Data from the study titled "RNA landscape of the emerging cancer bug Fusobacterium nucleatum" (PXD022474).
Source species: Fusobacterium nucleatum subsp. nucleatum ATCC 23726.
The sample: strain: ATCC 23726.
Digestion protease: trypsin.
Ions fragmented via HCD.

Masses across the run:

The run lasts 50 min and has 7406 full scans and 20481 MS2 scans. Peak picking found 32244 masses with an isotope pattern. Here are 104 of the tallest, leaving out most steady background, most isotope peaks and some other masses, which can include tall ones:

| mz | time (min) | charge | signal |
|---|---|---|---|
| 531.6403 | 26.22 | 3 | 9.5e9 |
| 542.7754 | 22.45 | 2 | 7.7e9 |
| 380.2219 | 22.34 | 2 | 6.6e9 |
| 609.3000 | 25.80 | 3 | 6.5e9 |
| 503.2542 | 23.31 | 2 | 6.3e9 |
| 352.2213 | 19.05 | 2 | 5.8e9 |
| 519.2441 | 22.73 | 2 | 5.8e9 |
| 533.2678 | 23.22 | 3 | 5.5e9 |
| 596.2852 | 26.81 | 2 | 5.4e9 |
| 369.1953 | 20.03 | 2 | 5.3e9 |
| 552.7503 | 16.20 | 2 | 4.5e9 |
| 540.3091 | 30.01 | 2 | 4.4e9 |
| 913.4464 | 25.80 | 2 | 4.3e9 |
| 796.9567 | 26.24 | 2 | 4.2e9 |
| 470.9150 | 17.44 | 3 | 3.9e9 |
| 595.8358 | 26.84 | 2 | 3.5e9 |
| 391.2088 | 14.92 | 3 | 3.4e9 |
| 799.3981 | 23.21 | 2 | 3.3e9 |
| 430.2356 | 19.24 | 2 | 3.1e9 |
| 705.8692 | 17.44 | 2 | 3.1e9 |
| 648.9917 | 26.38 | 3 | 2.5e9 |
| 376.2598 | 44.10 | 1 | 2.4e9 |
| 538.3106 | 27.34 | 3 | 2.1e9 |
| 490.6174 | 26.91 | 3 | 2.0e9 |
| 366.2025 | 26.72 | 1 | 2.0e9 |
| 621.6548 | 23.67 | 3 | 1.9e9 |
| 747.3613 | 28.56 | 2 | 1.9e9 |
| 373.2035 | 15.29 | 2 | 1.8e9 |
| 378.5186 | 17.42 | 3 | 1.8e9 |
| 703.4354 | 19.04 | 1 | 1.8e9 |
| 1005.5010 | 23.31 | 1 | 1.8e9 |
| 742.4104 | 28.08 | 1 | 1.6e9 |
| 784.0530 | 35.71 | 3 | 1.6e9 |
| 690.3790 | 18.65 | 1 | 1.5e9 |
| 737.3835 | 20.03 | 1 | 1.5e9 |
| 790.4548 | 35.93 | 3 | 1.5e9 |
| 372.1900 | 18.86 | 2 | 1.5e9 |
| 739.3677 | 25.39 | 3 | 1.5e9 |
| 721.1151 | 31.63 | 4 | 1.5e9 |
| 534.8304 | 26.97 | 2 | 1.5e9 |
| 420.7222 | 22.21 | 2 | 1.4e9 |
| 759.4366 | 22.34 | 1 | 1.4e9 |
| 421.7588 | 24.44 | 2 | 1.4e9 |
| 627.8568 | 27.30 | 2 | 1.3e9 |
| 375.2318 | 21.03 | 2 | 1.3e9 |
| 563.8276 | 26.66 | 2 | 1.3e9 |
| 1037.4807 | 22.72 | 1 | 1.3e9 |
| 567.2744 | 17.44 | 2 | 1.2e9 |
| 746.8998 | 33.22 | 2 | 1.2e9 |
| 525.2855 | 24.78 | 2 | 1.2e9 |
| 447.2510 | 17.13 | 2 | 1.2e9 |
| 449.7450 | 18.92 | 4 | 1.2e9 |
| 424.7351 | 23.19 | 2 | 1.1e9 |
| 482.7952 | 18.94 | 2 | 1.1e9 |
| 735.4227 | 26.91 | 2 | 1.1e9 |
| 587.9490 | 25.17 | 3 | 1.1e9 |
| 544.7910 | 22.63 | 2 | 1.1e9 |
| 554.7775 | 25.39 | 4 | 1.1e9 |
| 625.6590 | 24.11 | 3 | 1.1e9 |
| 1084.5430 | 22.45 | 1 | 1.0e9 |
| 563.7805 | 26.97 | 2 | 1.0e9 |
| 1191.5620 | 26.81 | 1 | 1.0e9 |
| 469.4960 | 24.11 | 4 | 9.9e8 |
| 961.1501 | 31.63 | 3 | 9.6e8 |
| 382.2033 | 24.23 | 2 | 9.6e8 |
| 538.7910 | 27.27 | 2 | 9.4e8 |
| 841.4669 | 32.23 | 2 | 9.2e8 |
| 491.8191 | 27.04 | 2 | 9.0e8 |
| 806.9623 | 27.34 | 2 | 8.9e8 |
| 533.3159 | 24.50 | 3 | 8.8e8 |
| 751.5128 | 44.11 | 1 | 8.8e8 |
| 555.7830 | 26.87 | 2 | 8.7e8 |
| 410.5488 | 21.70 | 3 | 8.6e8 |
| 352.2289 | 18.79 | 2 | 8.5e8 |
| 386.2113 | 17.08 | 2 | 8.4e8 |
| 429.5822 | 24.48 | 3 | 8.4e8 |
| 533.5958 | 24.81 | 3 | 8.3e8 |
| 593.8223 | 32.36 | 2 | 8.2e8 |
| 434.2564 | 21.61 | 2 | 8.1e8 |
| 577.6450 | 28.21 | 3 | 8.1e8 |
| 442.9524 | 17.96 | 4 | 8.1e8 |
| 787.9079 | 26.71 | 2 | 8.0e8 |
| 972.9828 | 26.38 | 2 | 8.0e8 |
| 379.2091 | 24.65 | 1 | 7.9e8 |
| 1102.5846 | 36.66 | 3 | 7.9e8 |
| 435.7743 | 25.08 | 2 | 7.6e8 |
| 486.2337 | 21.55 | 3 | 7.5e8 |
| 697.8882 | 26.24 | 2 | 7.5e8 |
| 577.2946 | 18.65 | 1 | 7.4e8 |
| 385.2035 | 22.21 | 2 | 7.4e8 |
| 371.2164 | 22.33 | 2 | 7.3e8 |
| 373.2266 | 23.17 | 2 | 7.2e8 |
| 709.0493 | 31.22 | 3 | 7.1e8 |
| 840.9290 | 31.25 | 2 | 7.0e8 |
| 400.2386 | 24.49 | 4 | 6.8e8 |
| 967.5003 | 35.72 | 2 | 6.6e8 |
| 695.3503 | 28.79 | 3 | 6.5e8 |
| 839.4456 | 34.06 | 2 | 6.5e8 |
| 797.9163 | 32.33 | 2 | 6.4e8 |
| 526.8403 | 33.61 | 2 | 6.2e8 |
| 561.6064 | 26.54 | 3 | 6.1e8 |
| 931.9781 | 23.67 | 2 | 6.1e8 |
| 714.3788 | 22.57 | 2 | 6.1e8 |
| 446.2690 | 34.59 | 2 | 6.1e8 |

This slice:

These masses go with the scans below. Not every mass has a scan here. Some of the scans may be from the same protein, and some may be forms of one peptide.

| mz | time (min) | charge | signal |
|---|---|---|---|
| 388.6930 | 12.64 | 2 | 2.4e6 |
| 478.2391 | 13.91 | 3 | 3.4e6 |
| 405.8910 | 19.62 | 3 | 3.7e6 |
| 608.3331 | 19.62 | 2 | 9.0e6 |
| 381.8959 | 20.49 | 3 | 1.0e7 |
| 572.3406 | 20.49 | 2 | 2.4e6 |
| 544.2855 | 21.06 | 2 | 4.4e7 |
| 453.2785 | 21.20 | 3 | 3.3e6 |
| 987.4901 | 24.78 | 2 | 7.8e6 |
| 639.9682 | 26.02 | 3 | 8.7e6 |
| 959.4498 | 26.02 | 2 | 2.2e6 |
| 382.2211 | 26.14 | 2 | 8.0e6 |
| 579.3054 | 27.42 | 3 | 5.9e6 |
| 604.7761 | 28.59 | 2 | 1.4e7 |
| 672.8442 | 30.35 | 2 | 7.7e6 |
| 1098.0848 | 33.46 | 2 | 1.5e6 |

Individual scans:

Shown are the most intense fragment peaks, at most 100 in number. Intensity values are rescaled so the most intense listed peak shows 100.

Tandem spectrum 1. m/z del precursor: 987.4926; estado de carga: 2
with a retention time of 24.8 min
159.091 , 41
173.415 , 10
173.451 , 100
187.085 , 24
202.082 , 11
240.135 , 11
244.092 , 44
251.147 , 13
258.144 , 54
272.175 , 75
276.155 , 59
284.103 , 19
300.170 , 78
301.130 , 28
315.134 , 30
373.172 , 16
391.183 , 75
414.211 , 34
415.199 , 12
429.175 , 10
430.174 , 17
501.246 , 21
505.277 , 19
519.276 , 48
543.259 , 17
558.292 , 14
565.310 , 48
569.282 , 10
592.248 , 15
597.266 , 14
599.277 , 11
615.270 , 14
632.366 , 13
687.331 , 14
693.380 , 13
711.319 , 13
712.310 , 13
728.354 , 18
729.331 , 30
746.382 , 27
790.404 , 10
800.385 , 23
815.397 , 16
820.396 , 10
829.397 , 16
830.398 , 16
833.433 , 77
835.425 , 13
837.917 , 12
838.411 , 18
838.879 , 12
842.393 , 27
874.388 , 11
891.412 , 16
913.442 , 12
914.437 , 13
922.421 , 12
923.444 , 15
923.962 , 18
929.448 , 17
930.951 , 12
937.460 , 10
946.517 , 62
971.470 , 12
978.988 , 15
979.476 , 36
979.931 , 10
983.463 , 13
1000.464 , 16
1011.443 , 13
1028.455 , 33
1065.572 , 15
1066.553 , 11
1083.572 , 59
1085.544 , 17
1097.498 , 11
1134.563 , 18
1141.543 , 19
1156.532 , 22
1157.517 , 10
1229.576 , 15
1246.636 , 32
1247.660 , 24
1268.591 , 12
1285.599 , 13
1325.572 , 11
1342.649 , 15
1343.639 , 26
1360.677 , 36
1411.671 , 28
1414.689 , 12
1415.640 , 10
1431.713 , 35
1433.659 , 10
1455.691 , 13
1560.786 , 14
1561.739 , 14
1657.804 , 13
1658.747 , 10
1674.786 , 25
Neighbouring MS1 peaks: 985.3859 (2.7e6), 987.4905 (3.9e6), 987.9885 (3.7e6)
What each peak is:
mz,ion
159.09,W immonium
202.08,internal SN
244.09,internal NE
258.14,y2-H2O
272.18,a2
276.16,y2
300.17,b2
301.13,internal WN
373.17,y3-H2O
391.18,y3
414.21,b3
429.18,internal NEAN
430.17,internal WNE
501.25,internal YHLS
519.28,y4
543.26,b4
597.27,b5-NH3
632.37,y5
711.32,b6-NH3
728.35,b12++
829.40,y14-NH3++
833.43,y7
837.92,y14++
874.39,b7-NH3
891.41,b7
914.44,b15++
922.42,y15-NH3++
930.95,y15++
946.52,y8
978.99,parent-NH3++
1000.46,a8
1011.44,b8-NH3
1028.46,b8
1065.57,y9-H2O
1066.55,y9-NH3
1083.57,y9
1141.54,b9
1246.64,y10
1325.57,b11-NH3
1342.65,y11-H2O
1343.64,y11-NH3
1360.68,y11
1414.69,y12-NH3
1431.71,y12
1455.69,b12
1560.79,y13
1657.80,y14-NH3
1674.79,y14
Proposed peptides: {"LWNEANYHLSNLKDEK": 0.99}

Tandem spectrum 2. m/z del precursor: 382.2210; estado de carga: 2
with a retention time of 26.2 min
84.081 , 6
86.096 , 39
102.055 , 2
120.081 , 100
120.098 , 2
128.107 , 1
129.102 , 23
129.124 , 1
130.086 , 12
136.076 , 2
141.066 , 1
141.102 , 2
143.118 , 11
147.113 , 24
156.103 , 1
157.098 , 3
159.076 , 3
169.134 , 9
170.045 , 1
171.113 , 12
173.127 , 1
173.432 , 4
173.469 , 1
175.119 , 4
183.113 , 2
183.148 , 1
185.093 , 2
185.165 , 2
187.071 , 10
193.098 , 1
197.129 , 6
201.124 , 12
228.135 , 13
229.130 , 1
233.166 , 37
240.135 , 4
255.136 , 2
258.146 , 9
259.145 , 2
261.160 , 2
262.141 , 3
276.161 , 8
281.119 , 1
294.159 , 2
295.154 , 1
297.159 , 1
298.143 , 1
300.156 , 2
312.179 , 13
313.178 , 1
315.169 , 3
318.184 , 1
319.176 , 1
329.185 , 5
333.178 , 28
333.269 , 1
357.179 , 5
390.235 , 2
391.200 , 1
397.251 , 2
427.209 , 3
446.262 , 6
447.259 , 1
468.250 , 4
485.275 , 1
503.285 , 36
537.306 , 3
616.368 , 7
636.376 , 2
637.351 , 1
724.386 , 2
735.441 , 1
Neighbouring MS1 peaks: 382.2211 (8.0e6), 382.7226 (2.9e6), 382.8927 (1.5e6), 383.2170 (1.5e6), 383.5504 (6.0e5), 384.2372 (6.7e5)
What each peak is:
mz,ion
84.08,K-NH3 immonium
86.10,L/I immonium
102.06,E immonium
120.08,F immonium
129.10,y1-H2O
130.09,y1-NH3
143.12,internal IG-CO
147.11,y1
159.08,internal GE-CO
171.11,internal IG
187.07,internal GE
228.14,internal GLG
233.17,a2
258.15,y2-H2O
261.16,b2
276.16,y2
300.16,internal LGE
315.17,y3-H2O
318.18,b3
333.18,y3
357.18,internal GLGE
446.26,y4
485.28,y5-H2O
503.29,y5
616.37,y6
Proposed peptides: {"FIGLGEK": 0.99}

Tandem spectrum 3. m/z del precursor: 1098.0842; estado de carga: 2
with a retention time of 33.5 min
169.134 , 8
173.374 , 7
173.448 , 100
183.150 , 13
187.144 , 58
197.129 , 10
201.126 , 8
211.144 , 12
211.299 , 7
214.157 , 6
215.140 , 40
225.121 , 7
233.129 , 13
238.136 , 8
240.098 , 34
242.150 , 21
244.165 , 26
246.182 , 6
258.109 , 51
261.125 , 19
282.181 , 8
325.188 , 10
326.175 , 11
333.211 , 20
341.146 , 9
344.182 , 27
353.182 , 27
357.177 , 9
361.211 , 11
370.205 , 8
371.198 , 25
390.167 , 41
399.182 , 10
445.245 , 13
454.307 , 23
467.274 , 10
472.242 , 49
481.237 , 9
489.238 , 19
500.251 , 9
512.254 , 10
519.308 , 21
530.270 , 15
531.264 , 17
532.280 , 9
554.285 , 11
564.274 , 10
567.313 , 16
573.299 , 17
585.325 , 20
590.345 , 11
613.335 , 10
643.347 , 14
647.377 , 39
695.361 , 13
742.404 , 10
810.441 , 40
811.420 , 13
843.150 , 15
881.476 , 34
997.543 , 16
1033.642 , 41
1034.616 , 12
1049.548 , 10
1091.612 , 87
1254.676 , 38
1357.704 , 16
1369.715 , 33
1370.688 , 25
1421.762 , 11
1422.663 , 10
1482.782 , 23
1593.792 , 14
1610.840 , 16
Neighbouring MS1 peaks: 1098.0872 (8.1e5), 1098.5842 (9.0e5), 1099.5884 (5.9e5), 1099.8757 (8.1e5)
What each peak is:
mz,ion
183.15,internal PI-CO
187.14,a2
197.13,b2-H2O
211.14,internal PI
214.16,internal QI-CO
215.14,b2
233.13,internal YP-CO
240.10,internal EQ-H2O
242.15,internal QI
246.18,y2
258.11,internal EQ
261.13,internal YP
282.18,internal PIA
326.18,b3-H2O
333.21,y3
344.18,b3
357.18,internal QLD
445.25,internal YPIA
472.24,b4
489.24,internal LDYP
519.31,y5
567.31,b5-H2O
585.33,b5
590.35,y6
647.38,y7
810.44,y8
881.48,y9
1091.61,y11
1254.68,y12
1369.72,y13
1482.78,y14
1610.84,y15
Proposed peptides: {"TIEQIQLDYPIAYGASVSVK": 0.99}

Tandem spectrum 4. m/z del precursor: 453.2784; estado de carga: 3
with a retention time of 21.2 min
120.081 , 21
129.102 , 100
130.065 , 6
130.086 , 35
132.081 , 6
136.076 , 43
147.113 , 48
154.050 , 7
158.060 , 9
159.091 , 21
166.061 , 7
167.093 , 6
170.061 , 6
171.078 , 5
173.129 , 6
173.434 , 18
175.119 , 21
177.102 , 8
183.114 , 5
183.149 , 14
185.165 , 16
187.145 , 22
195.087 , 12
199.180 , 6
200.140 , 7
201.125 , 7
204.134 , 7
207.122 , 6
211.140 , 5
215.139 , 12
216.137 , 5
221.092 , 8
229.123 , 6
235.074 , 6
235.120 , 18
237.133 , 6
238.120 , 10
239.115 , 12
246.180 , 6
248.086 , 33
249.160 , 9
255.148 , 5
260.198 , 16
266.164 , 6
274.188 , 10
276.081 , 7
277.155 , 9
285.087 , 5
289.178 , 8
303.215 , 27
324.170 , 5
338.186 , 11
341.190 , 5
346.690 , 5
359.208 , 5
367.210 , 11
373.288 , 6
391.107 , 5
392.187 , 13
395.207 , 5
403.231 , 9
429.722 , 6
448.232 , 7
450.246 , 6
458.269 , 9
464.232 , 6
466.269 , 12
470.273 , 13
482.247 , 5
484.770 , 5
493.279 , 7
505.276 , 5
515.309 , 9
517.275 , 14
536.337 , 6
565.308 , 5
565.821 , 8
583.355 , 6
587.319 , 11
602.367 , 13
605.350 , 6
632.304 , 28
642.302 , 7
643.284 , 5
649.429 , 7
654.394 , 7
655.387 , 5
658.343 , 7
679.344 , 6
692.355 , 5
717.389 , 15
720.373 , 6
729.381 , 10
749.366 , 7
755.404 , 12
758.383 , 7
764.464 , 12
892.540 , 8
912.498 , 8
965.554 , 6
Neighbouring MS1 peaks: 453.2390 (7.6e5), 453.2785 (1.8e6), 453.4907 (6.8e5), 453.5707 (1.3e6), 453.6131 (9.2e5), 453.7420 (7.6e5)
What each peak is:
mz,ion
129.10,y1-H2O
130.09,y1-NH3
136.08,Y immonium
147.11,y1
187.15,y3++
211.14,b2-NH3
260.20,y2
289.18,b5-NH3++
338.19,internal VTH
346.69,b6-NH3++
367.21,internal THK
373.29,y3
403.23,b7-NH3++
466.27,b4
484.77,b8-NH3++
493.28,b8++
515.31,y8++
536.34,y4
565.82,y9++
649.43,y5
764.46,y6
892.54,y7
Proposed peptides: {"KVTHKDLYLLK": 0.99}

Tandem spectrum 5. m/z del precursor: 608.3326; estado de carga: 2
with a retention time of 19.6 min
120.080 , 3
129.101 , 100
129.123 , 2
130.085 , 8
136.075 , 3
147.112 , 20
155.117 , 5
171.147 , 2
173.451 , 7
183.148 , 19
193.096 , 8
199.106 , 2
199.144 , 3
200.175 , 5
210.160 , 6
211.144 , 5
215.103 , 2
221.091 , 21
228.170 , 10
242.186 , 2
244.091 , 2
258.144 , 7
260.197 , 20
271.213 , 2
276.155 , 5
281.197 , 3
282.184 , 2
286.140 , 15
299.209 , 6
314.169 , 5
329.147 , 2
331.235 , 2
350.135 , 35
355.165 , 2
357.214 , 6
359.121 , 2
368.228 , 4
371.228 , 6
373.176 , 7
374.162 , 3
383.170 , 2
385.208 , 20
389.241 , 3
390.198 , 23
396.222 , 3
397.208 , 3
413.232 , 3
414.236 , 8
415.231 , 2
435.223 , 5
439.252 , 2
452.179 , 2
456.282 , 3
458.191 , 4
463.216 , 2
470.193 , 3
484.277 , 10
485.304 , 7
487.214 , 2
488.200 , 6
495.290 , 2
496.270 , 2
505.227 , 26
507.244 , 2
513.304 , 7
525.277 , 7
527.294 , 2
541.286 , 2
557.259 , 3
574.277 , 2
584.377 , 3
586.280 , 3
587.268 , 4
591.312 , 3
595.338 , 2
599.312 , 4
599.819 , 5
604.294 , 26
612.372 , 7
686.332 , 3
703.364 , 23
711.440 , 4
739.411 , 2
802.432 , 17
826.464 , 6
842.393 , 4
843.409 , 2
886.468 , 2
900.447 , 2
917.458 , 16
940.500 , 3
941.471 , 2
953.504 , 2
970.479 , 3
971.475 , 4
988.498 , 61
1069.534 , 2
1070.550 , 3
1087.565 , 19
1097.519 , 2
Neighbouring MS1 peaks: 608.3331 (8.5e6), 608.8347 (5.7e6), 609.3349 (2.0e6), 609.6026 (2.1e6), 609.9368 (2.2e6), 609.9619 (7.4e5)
What each peak is:
mz,ion
129.10,y1-H2O
130.09,y1-NH3
147.11,y1
199.14,internal VV
200.18,a2
210.16,b2-H2O
211.14,b2-NH3
215.10,internal DV
228.17,b2
244.09,internal NE
258.14,y2-H2O
271.21,a3
276.16,y2
281.20,b3-H2O
282.18,b3-NH3
286.14,internal VAD
299.21,b3
314.17,internal DVV
329.15,internal VDN
359.12,internal DNE
373.18,y3-NH3
385.21,internal VADV
390.20,y3
396.22,b4-H2O
397.21,b4-NH3
414.24,b4
458.19,internal VDNE
487.21,y4-H2O
488.20,y4-NH3
495.29,b5-H2O
496.27,b5-NH3
505.23,y4
513.30,b5
584.38,a6
586.28,y5-H2O
587.27,y5-NH3
595.34,b6-NH3
599.82,parent-NH3++
604.29,y5
612.37,b6
686.33,y6-NH3
703.36,y6
711.44,b7
802.43,y7
826.46,b8
917.46,y8
940.50,b9
970.48,y9-H2O
971.48,y9-NH3
988.50,y9
1070.55,y10-NH3
1087.57,y10
Proposed peptides: {"KVADVVVDNEK": 0.99}

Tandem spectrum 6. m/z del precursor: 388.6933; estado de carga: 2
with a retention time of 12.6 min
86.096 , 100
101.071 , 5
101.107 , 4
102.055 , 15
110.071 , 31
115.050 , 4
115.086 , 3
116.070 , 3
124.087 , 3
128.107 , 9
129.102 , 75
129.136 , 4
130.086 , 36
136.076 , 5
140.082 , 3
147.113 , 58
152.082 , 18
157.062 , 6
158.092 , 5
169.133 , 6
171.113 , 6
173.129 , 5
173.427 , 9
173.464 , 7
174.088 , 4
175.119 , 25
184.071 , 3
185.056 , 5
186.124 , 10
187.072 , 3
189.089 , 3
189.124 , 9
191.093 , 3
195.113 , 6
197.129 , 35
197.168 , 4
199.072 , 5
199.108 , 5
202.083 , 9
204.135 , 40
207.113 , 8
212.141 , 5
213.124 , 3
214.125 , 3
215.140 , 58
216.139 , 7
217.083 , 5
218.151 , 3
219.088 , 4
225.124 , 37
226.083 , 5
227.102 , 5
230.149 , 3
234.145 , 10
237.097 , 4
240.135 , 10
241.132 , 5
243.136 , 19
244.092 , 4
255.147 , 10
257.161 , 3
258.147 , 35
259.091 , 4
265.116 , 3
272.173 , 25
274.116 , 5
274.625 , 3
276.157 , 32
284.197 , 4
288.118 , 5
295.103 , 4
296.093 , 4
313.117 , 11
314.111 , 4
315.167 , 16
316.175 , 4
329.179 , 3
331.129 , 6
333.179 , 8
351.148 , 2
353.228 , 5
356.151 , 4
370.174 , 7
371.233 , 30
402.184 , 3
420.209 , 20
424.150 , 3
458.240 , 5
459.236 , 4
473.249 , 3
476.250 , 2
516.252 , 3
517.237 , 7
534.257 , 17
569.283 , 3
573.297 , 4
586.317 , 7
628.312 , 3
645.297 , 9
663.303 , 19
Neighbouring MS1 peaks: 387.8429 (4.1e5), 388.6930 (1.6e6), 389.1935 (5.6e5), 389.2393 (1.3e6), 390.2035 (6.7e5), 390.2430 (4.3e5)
What each peak is:
mz,ion
86.10,L/I immonium
101.11,K immonium
102.06,E immonium
129.10,y1-H2O
130.09,y1-NH3
147.11,y1
186.12,y2-H2O
204.14,y2
215.14,a2
225.12,b2-H2O
243.14,b2
313.12,internal ENS-H2O
315.17,y3-H2O
329.18,a3
331.13,internal ENS
333.18,y3
420.21,y4
516.25,y5-H2O
517.24,y5-NH3
534.26,y5
645.30,y6-H2O
663.30,y6
Proposed peptides: {"IENSEGK": 0.95}

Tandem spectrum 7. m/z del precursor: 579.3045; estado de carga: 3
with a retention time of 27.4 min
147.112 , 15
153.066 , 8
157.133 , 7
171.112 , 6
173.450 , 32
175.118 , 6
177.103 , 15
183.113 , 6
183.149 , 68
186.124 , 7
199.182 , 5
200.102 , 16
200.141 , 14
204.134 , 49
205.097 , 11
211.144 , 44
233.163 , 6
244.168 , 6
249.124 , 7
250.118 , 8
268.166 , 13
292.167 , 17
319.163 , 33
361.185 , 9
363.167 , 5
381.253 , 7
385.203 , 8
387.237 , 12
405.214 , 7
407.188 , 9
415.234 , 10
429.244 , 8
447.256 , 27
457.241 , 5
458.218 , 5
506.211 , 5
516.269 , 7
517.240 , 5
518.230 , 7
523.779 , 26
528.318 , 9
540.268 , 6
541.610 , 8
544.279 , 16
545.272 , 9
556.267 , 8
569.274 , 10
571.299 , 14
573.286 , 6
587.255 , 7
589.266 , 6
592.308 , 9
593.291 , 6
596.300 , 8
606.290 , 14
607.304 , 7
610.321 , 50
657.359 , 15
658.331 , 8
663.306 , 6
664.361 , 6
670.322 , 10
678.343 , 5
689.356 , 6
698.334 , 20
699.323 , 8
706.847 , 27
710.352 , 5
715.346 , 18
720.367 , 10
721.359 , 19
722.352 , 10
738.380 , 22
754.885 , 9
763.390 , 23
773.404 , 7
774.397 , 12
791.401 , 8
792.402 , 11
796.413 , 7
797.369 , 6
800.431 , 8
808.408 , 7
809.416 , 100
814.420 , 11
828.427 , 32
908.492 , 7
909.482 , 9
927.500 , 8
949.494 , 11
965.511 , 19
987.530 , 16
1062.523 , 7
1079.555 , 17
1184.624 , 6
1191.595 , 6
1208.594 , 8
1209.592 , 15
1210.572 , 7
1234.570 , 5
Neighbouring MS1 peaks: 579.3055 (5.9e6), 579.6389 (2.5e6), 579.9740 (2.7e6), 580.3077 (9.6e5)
What each peak is:
mz,ion
147.11,y1
171.11,internal LG
177.10,internal GF-CO
183.15,a2
186.12,y2-H2O
200.10,internal AQ
204.13,y2
205.10,internal GF
211.14,b2
268.17,internal PLG
292.17,internal YK
319.16,y3
361.19,y6-NH3++
363.17,internal AQY
381.25,b4
405.21,y7++
415.23,internal PLGF
429.24,y4-H2O
447.26,y4
528.32,b5
540.27,y10++
541.61,y15+++
544.28,internal PLGFE
592.31,y5-H2O
593.29,y5-NH3
610.32,y5
657.36,b6
678.34,y12++
698.33,y13-NH3++
706.85,y13++
720.37,y6-H2O
721.36,y6-NH3
738.38,y6
754.89,y14-NH3++
763.39,y14++
791.40,y7-H2O
792.40,y7-NH3
800.43,a8
809.42,y7
828.43,b8
908.49,y8
909.48,b9-H2O
927.50,b9
965.51,y9
1062.52,y10-NH3
1079.56,y10
1208.59,y11
Proposed peptides: {"LPLGFENGVAQYKDGK": 0.99}

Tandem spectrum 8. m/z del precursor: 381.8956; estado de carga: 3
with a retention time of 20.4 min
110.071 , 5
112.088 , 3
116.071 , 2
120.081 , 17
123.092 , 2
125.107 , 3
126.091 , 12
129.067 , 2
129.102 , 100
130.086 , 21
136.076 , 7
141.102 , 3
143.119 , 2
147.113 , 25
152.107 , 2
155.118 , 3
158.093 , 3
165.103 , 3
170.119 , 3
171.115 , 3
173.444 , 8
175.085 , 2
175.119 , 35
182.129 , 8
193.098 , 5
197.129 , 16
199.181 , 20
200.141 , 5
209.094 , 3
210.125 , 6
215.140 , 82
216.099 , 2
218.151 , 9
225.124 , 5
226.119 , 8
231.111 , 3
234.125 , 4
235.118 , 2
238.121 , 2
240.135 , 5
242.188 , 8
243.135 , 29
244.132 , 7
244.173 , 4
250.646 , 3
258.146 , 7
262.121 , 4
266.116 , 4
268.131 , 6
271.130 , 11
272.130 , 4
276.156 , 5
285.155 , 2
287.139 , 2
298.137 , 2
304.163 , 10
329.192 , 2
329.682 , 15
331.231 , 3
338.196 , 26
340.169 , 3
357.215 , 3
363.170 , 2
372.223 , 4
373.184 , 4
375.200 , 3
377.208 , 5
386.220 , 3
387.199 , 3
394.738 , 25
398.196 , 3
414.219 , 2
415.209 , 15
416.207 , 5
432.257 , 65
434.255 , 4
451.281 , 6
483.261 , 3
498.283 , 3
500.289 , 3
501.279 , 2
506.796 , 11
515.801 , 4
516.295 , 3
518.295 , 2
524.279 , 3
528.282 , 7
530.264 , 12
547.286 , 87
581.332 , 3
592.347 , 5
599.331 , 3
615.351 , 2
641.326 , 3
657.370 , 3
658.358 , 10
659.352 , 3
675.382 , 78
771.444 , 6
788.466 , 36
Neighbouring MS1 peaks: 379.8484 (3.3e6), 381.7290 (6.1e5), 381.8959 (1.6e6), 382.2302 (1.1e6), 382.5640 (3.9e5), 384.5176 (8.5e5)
What each peak is:
mz,ion
112.09,R-NH3 immonium
158.09,y1-NH3
175.12,y1
215.14,a2
225.12,b2-H2O
240.14,internal KE-H2O
242.19,internal LK
243.14,b2
244.13,internal KD
258.15,internal KE
287.14,y2-NH3
304.16,y2
329.19,y5-H2O++
329.68,y5-NH3++
338.20,y5++
357.22,internal LKD
372.22,internal KDK
386.22,y6-NH3++
394.74,y6++
432.26,y3
451.28,y7++
506.80,y8-H2O++
515.80,y8++
530.26,y4-NH3
547.29,y4
657.37,y5-H2O
658.36,y5-NH3
675.38,y5
771.44,y6-NH3
788.47,y6
Proposed peptides: {"LELLKDKER": 0.99}

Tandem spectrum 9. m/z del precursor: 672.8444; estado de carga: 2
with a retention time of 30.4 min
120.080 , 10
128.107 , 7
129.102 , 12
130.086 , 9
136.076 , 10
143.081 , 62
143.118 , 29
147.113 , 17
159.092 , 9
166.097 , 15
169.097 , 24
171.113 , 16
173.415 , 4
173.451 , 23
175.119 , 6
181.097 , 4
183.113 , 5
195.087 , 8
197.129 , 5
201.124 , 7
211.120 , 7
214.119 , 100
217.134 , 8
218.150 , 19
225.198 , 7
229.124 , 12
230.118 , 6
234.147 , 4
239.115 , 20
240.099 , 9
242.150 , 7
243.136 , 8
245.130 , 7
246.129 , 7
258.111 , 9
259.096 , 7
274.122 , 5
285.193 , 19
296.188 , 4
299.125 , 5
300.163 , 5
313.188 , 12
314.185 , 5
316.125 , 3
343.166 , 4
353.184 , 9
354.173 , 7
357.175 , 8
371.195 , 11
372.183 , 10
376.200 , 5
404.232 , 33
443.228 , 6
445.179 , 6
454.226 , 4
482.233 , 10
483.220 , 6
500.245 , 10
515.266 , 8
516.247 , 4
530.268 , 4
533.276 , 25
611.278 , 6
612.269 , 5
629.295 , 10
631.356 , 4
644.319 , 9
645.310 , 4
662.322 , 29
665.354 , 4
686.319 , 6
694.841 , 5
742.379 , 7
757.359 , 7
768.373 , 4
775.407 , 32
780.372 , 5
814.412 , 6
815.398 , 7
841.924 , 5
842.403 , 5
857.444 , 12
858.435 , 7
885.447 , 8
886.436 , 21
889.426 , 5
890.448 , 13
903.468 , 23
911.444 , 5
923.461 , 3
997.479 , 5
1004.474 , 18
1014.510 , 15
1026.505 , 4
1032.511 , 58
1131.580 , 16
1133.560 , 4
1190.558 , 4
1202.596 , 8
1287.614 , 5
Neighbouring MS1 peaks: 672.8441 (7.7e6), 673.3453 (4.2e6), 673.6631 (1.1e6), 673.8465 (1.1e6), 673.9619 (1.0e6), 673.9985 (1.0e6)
What each peak is:
mz,ion
129.10,y1-H2O
130.09,y1-NH3
143.08,b2
143.12,internal AV-CO
147.11,y1
159.09,W immonium
171.11,internal AV
201.12,y2-NH3
214.12,b3
218.15,y2
240.10,internal EQ-H2O
242.15,internal QL
243.14,internal LE
258.11,internal EQ
259.10,internal EE
285.19,a4
313.19,b4
353.18,internal EQL-H2O
371.20,internal EQL
404.23,y3
443.23,y7-H2O++
515.27,y4-H2O
516.25,y4-NH3
533.28,y4
644.32,y5-H2O
662.32,y5
665.35,b7-H2O
775.41,y6
885.45,y7-H2O
886.44,y7-NH3
903.47,y7
923.46,b9-H2O
1014.51,y8-H2O
1032.51,y8
1131.58,y9
1202.60,y10
Proposed peptides: {"AAAVEQLEEWAK": 0.99}

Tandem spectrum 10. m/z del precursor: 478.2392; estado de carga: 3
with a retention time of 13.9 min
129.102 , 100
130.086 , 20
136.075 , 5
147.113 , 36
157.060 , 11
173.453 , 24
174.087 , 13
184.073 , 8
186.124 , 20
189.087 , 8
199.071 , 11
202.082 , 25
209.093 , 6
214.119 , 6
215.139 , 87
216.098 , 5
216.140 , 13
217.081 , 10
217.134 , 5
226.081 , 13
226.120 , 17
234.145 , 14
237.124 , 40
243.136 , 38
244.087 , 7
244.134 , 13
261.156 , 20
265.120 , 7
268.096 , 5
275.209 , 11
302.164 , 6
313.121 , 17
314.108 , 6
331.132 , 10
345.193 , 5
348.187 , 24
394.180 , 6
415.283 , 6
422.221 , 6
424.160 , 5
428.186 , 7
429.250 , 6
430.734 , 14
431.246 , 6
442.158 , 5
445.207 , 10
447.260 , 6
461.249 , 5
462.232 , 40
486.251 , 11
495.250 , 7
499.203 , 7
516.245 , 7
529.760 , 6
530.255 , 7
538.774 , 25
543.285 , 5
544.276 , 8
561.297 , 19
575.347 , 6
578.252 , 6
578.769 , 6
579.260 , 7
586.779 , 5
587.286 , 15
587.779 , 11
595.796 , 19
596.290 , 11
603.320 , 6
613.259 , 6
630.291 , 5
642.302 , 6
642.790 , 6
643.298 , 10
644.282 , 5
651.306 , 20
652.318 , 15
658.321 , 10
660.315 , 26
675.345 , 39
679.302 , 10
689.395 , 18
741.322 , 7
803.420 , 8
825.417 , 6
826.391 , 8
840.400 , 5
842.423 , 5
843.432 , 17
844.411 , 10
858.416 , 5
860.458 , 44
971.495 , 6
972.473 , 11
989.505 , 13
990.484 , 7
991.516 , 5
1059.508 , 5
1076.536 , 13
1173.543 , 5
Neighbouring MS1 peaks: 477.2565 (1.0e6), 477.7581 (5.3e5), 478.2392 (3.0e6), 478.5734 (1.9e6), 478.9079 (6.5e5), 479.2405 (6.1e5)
Against scan 6, the neutral mass is about 656.32 Da heavier. Recurring here: that scan's b2 and y1. Shifted by that mass: that scan's y2 to 860.46 (y8 here), y3 to 989.51 (y9 here), y4 to 1076.54 (y10 here).
What each peak is:
mz,ion
129.10,y1-H2O
130.09,y1-NH3
147.11,y1
174.09,internal NS-CO
184.07,internal NS-H2O
186.12,internal GK
189.09,internal SE-CO
199.07,internal SE-H2O
202.08,internal NS
214.12,internal NV
215.14,a2
217.08,internal SE
243.14,b2
244.13,y2-NH3
261.16,y2
348.19,y3
422.22,y8-NH3++
430.73,y8++
445.21,y4-NH3
462.23,y4
486.25,b9++
495.25,y9++
529.76,y10-H2O++
530.26,y10-NH3++
538.77,y10++
543.29,y5-H2O
544.28,y5-NH3
561.30,y5
586.78,b11++
587.29,y11-NH3++
595.80,y11++
651.31,y12-H2O++
658.32,y6-NH3
660.32,y12++
675.35,y6
843.43,y8-NH3
860.46,y8
971.50,b9
972.47,y9-NH3
989.51,y9
1059.51,y10-NH3
1076.54,y10
1173.54,y11-NH3
Proposed peptides: {"IENSEGKNVNSNK": 0.99}

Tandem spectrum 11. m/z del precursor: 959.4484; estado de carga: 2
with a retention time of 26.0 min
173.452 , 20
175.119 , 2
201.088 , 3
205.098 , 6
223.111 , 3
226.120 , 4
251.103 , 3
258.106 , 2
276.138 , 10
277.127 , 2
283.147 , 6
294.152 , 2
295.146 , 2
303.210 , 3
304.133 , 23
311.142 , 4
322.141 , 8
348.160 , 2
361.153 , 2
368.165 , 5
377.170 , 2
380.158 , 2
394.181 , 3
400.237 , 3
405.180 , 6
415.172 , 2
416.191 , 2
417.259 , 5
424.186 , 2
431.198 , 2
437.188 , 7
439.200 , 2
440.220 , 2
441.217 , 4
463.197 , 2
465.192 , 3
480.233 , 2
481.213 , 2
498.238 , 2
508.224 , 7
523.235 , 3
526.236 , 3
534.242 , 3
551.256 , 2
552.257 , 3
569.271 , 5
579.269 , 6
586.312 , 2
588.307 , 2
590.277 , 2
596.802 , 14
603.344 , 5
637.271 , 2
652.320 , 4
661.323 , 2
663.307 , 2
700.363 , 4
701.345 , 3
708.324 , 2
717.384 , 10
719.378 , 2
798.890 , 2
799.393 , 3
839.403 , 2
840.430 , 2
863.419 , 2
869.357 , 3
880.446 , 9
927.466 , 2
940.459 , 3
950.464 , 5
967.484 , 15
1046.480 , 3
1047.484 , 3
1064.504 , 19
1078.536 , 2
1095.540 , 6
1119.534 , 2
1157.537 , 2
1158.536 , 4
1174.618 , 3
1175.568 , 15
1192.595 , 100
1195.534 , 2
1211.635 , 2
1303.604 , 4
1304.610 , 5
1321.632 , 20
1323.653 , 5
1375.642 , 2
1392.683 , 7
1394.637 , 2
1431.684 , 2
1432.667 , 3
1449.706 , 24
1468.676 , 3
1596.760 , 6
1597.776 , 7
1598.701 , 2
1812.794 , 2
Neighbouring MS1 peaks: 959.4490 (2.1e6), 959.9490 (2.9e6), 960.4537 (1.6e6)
What each peak is:
mz,ion
201.09,internal AE
205.10,internal FG
223.11,internal SY-CO
226.12,internal PQ
251.10,internal SY
276.14,internal FGA
283.15,internal YF-CO
294.15,a3
303.21,y2
304.13,b3-H2O
311.14,internal YF
322.14,b3
368.17,internal YFG
400.24,y3-NH3
405.18,internal FGAE
415.17,internal NWN
417.26,y3
439.20,internal YFGA
498.24,a5
508.22,b5-H2O
526.24,b5
579.27,b6-H2O
586.31,y4-NH3
596.80,y9++
603.34,y4
652.32,y10-H2O++
661.32,y10++
700.36,y5-NH3
717.38,y5
798.89,y13++
799.39,y13++ isotope
863.42,y6-NH3
880.45,y6
950.46,y7-NH3
967.48,y7
1095.54,y8
1175.57,y9-NH3
1192.60,y9
1303.60,y10-H2O
1304.61,y10-NH3
1321.63,y10
1375.64,y11-NH3
1392.68,y11
1431.68,y12-H2O
1432.67,y12-NH3
1449.71,y12
1596.76,y13
1597.78,y13 isotope
Proposed peptides: {"ASYFGAEPQSYNWNRK": 0.99}

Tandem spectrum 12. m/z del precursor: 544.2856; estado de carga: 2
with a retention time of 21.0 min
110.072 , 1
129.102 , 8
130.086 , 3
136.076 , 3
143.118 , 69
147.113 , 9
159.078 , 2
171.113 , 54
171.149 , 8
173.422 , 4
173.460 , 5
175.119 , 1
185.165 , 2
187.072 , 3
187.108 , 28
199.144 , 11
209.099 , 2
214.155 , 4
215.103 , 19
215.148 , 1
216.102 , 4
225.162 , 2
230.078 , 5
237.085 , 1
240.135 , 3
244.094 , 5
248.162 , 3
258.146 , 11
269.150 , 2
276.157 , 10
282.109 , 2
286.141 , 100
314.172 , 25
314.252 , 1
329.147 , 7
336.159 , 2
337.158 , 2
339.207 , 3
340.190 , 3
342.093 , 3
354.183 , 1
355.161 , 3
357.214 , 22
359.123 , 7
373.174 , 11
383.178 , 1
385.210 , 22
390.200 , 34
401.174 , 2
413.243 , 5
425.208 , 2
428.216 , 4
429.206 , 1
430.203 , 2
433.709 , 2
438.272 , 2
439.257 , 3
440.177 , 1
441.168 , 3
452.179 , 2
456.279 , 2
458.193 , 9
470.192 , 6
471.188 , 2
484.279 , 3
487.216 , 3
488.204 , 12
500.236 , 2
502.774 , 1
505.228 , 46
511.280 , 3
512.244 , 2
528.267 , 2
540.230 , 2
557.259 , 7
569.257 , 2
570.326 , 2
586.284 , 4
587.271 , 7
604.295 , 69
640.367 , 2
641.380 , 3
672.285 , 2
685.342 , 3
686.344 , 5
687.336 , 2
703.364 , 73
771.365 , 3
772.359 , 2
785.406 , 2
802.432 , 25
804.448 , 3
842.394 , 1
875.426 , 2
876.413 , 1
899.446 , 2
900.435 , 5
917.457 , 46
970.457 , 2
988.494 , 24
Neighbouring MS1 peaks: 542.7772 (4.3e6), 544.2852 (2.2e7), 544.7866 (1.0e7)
Against scan 5, this peptide measures about 128.09 Da lighter. Shared peaks include that scan's y2, y3, y4, y5, y6, y7, y8 and y9. Moved by the same mass: scan 5's b3 to 171.11 (b2 here), b4 to 286.14 (b3 here), b5 to 385.21 (b4 here), b6 to 484.28 (b5 here).
What each peak is:
mz,ion
129.10,y1-H2O
130.09,y1-NH3
143.12,a2
147.11,y1
159.08,internal AD-CO
171.11,b2
171.15,internal VV-CO
187.07,internal AD
187.11,internal DV-CO
199.14,internal VV
215.10,internal DV
230.08,internal DN
244.09,internal NE
258.15,a3
276.16,y2
286.14,b3
314.17,internal DVV
329.15,internal VDN
357.21,a4
359.12,internal DNE
373.17,y3-NH3
385.21,b4
390.20,y3
413.24,internal DVVV
428.22,internal VVDN
456.28,a5
458.19,internal VDNE
484.28,b5
487.22,y4-H2O
488.20,y4-NH3
505.23,y4
586.28,y5-H2O
587.27,y5-NH3
604.30,y5
685.34,y6-H2O
686.34,y6-NH3
703.36,y6
785.41,y7-NH3
802.43,y7
899.45,y8-H2O
900.44,y8-NH3
917.46,y8
988.49,y9
Proposed peptides: {"VADVVVDNEK": 0.99}

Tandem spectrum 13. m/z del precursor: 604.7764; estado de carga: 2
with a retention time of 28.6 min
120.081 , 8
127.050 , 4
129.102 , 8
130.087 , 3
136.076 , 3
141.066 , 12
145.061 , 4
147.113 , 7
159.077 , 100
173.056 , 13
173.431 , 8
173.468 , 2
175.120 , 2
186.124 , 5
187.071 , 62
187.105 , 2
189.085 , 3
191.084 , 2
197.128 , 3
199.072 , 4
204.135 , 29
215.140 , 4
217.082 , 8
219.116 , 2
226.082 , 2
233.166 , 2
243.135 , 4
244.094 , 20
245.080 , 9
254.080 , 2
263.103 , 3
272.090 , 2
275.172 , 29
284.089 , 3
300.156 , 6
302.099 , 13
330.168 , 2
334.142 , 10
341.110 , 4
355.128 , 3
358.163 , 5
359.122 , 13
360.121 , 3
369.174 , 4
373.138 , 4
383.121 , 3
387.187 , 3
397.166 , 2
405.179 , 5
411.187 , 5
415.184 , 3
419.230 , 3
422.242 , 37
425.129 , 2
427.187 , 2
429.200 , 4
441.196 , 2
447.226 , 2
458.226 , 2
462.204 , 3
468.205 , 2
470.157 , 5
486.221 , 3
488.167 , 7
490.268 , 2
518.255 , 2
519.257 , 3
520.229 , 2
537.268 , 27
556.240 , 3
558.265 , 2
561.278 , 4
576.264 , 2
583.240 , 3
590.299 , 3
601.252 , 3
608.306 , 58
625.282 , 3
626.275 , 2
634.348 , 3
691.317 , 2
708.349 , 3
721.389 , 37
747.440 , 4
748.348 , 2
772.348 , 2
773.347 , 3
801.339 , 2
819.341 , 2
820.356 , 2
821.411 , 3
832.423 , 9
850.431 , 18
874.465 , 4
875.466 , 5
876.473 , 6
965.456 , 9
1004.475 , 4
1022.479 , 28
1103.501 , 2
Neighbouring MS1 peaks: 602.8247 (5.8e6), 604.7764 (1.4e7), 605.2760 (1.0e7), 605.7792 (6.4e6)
What each peak is:
mz,ion
120.08,F immonium
129.10,y1-H2O
130.09,y1-NH3
145.06,internal GD-CO
147.11,y1
159.08,a2
173.06,internal GD
186.12,y2-H2O
187.07,b2
187.11,y2-NH3
204.14,y2
215.14,internal EL-CO
217.08,internal DE-CO
226.08,b3-H2O
243.14,internal EL
244.09,b3
245.08,internal DE
263.10,internal DF
275.17,y3
284.09,internal GDE-H2O
300.16,internal LAD
302.10,internal GDE
334.14,internal ADF
341.11,b4-H2O
358.16,internal DEL
359.12,b4
373.14,internal AGDE
405.18,internal ADFA
415.18,internal GDEL
422.24,y4
429.20,internal DELA
447.23,internal LADF
470.16,b5-H2O
488.17,b5
519.26,y5-H2O
537.27,y5
583.24,b6-H2O
590.30,y6-H2O
601.25,b6
608.31,y6
721.39,y7
832.42,y8-H2O
850.43,y8
965.46,y9
1004.48,y10-H2O
1022.48,y10
Proposed peptides: {"DAGDELADFAGK": 0.99}

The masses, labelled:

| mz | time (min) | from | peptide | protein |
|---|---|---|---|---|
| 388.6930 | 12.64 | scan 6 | IENSEGK | Cyclically-permuted mutarotase family protein (D5RBC4) |
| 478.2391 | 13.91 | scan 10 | IENSEGKNVNSNK | Cyclically-permuted mutarotase family protein (D5RBC4) |
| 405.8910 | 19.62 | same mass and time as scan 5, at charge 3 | KVADVVVDNEK | Cyclically-permuted mutarotase family protein (D5RBC4) |
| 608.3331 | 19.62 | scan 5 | KVADVVVDNEK | Cyclically-permuted mutarotase family protein (D5RBC4) |
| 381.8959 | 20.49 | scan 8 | LELLKDKER | etfA |
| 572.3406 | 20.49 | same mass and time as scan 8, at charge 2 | LELLKDKER | etfA |
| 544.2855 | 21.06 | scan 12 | VADVVVDNEK | Cyclically-permuted mutarotase family protein (D5RBC4) |
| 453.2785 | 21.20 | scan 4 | KVTHKDLYLLK | Cyclically-permuted mutarotase family protein (D5RBC4) |
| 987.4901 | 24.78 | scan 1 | LWNEANYHLSNLKDEK | Cyclically-permuted mutarotase family protein (D5RBC4) |
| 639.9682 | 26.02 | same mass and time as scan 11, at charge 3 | ASYFGAEPQSYNWNRK | Cyclically-permuted mutarotase family protein (D5RBC4) |
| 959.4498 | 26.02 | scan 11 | ASYFGAEPQSYNWNRK | Cyclically-permuted mutarotase family protein (D5RBC4) |
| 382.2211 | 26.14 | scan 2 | FIGLGEK | ftsY |
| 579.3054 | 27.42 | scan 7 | LPLGFENGVAQYKDGK | Cyclically-permuted mutarotase family protein (D5RBC4) |
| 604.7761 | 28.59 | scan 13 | DAGDELADFAGK | etfA |
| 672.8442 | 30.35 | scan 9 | AAAVEQLEEWAK | ftsY |
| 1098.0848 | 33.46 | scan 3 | TIEQIQLDYPIAYGASVSVK | Cyclically-permuted mutarotase family protein (D5RBC4) |

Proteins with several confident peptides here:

- Scans 1, 3, 4, 5, 6, 7, 10, 11 and 12: 9 peptides of Cyclically-permuted mutarotase family protein (HMPREF0397_0509, D5RBC4). These scans cover residues 82-92, 100-119, 157-172, 180-192, 252-262, 288-303 and 309-324 of its 382 residues.
- Scans 2 and 9: 2 peptides of Signal recognition particle receptor FtsY (ftsY, D5RCM6). These scans cover residues 173-184 and 309-315 of its 333 residues.
- Scans 8 and 13: 2 peptides of Electron transfer flavoprotein FAD-binding domain protein (etfA, D5RDU7). These scans cover residues 46-57 and 182-190 of its 391 residues.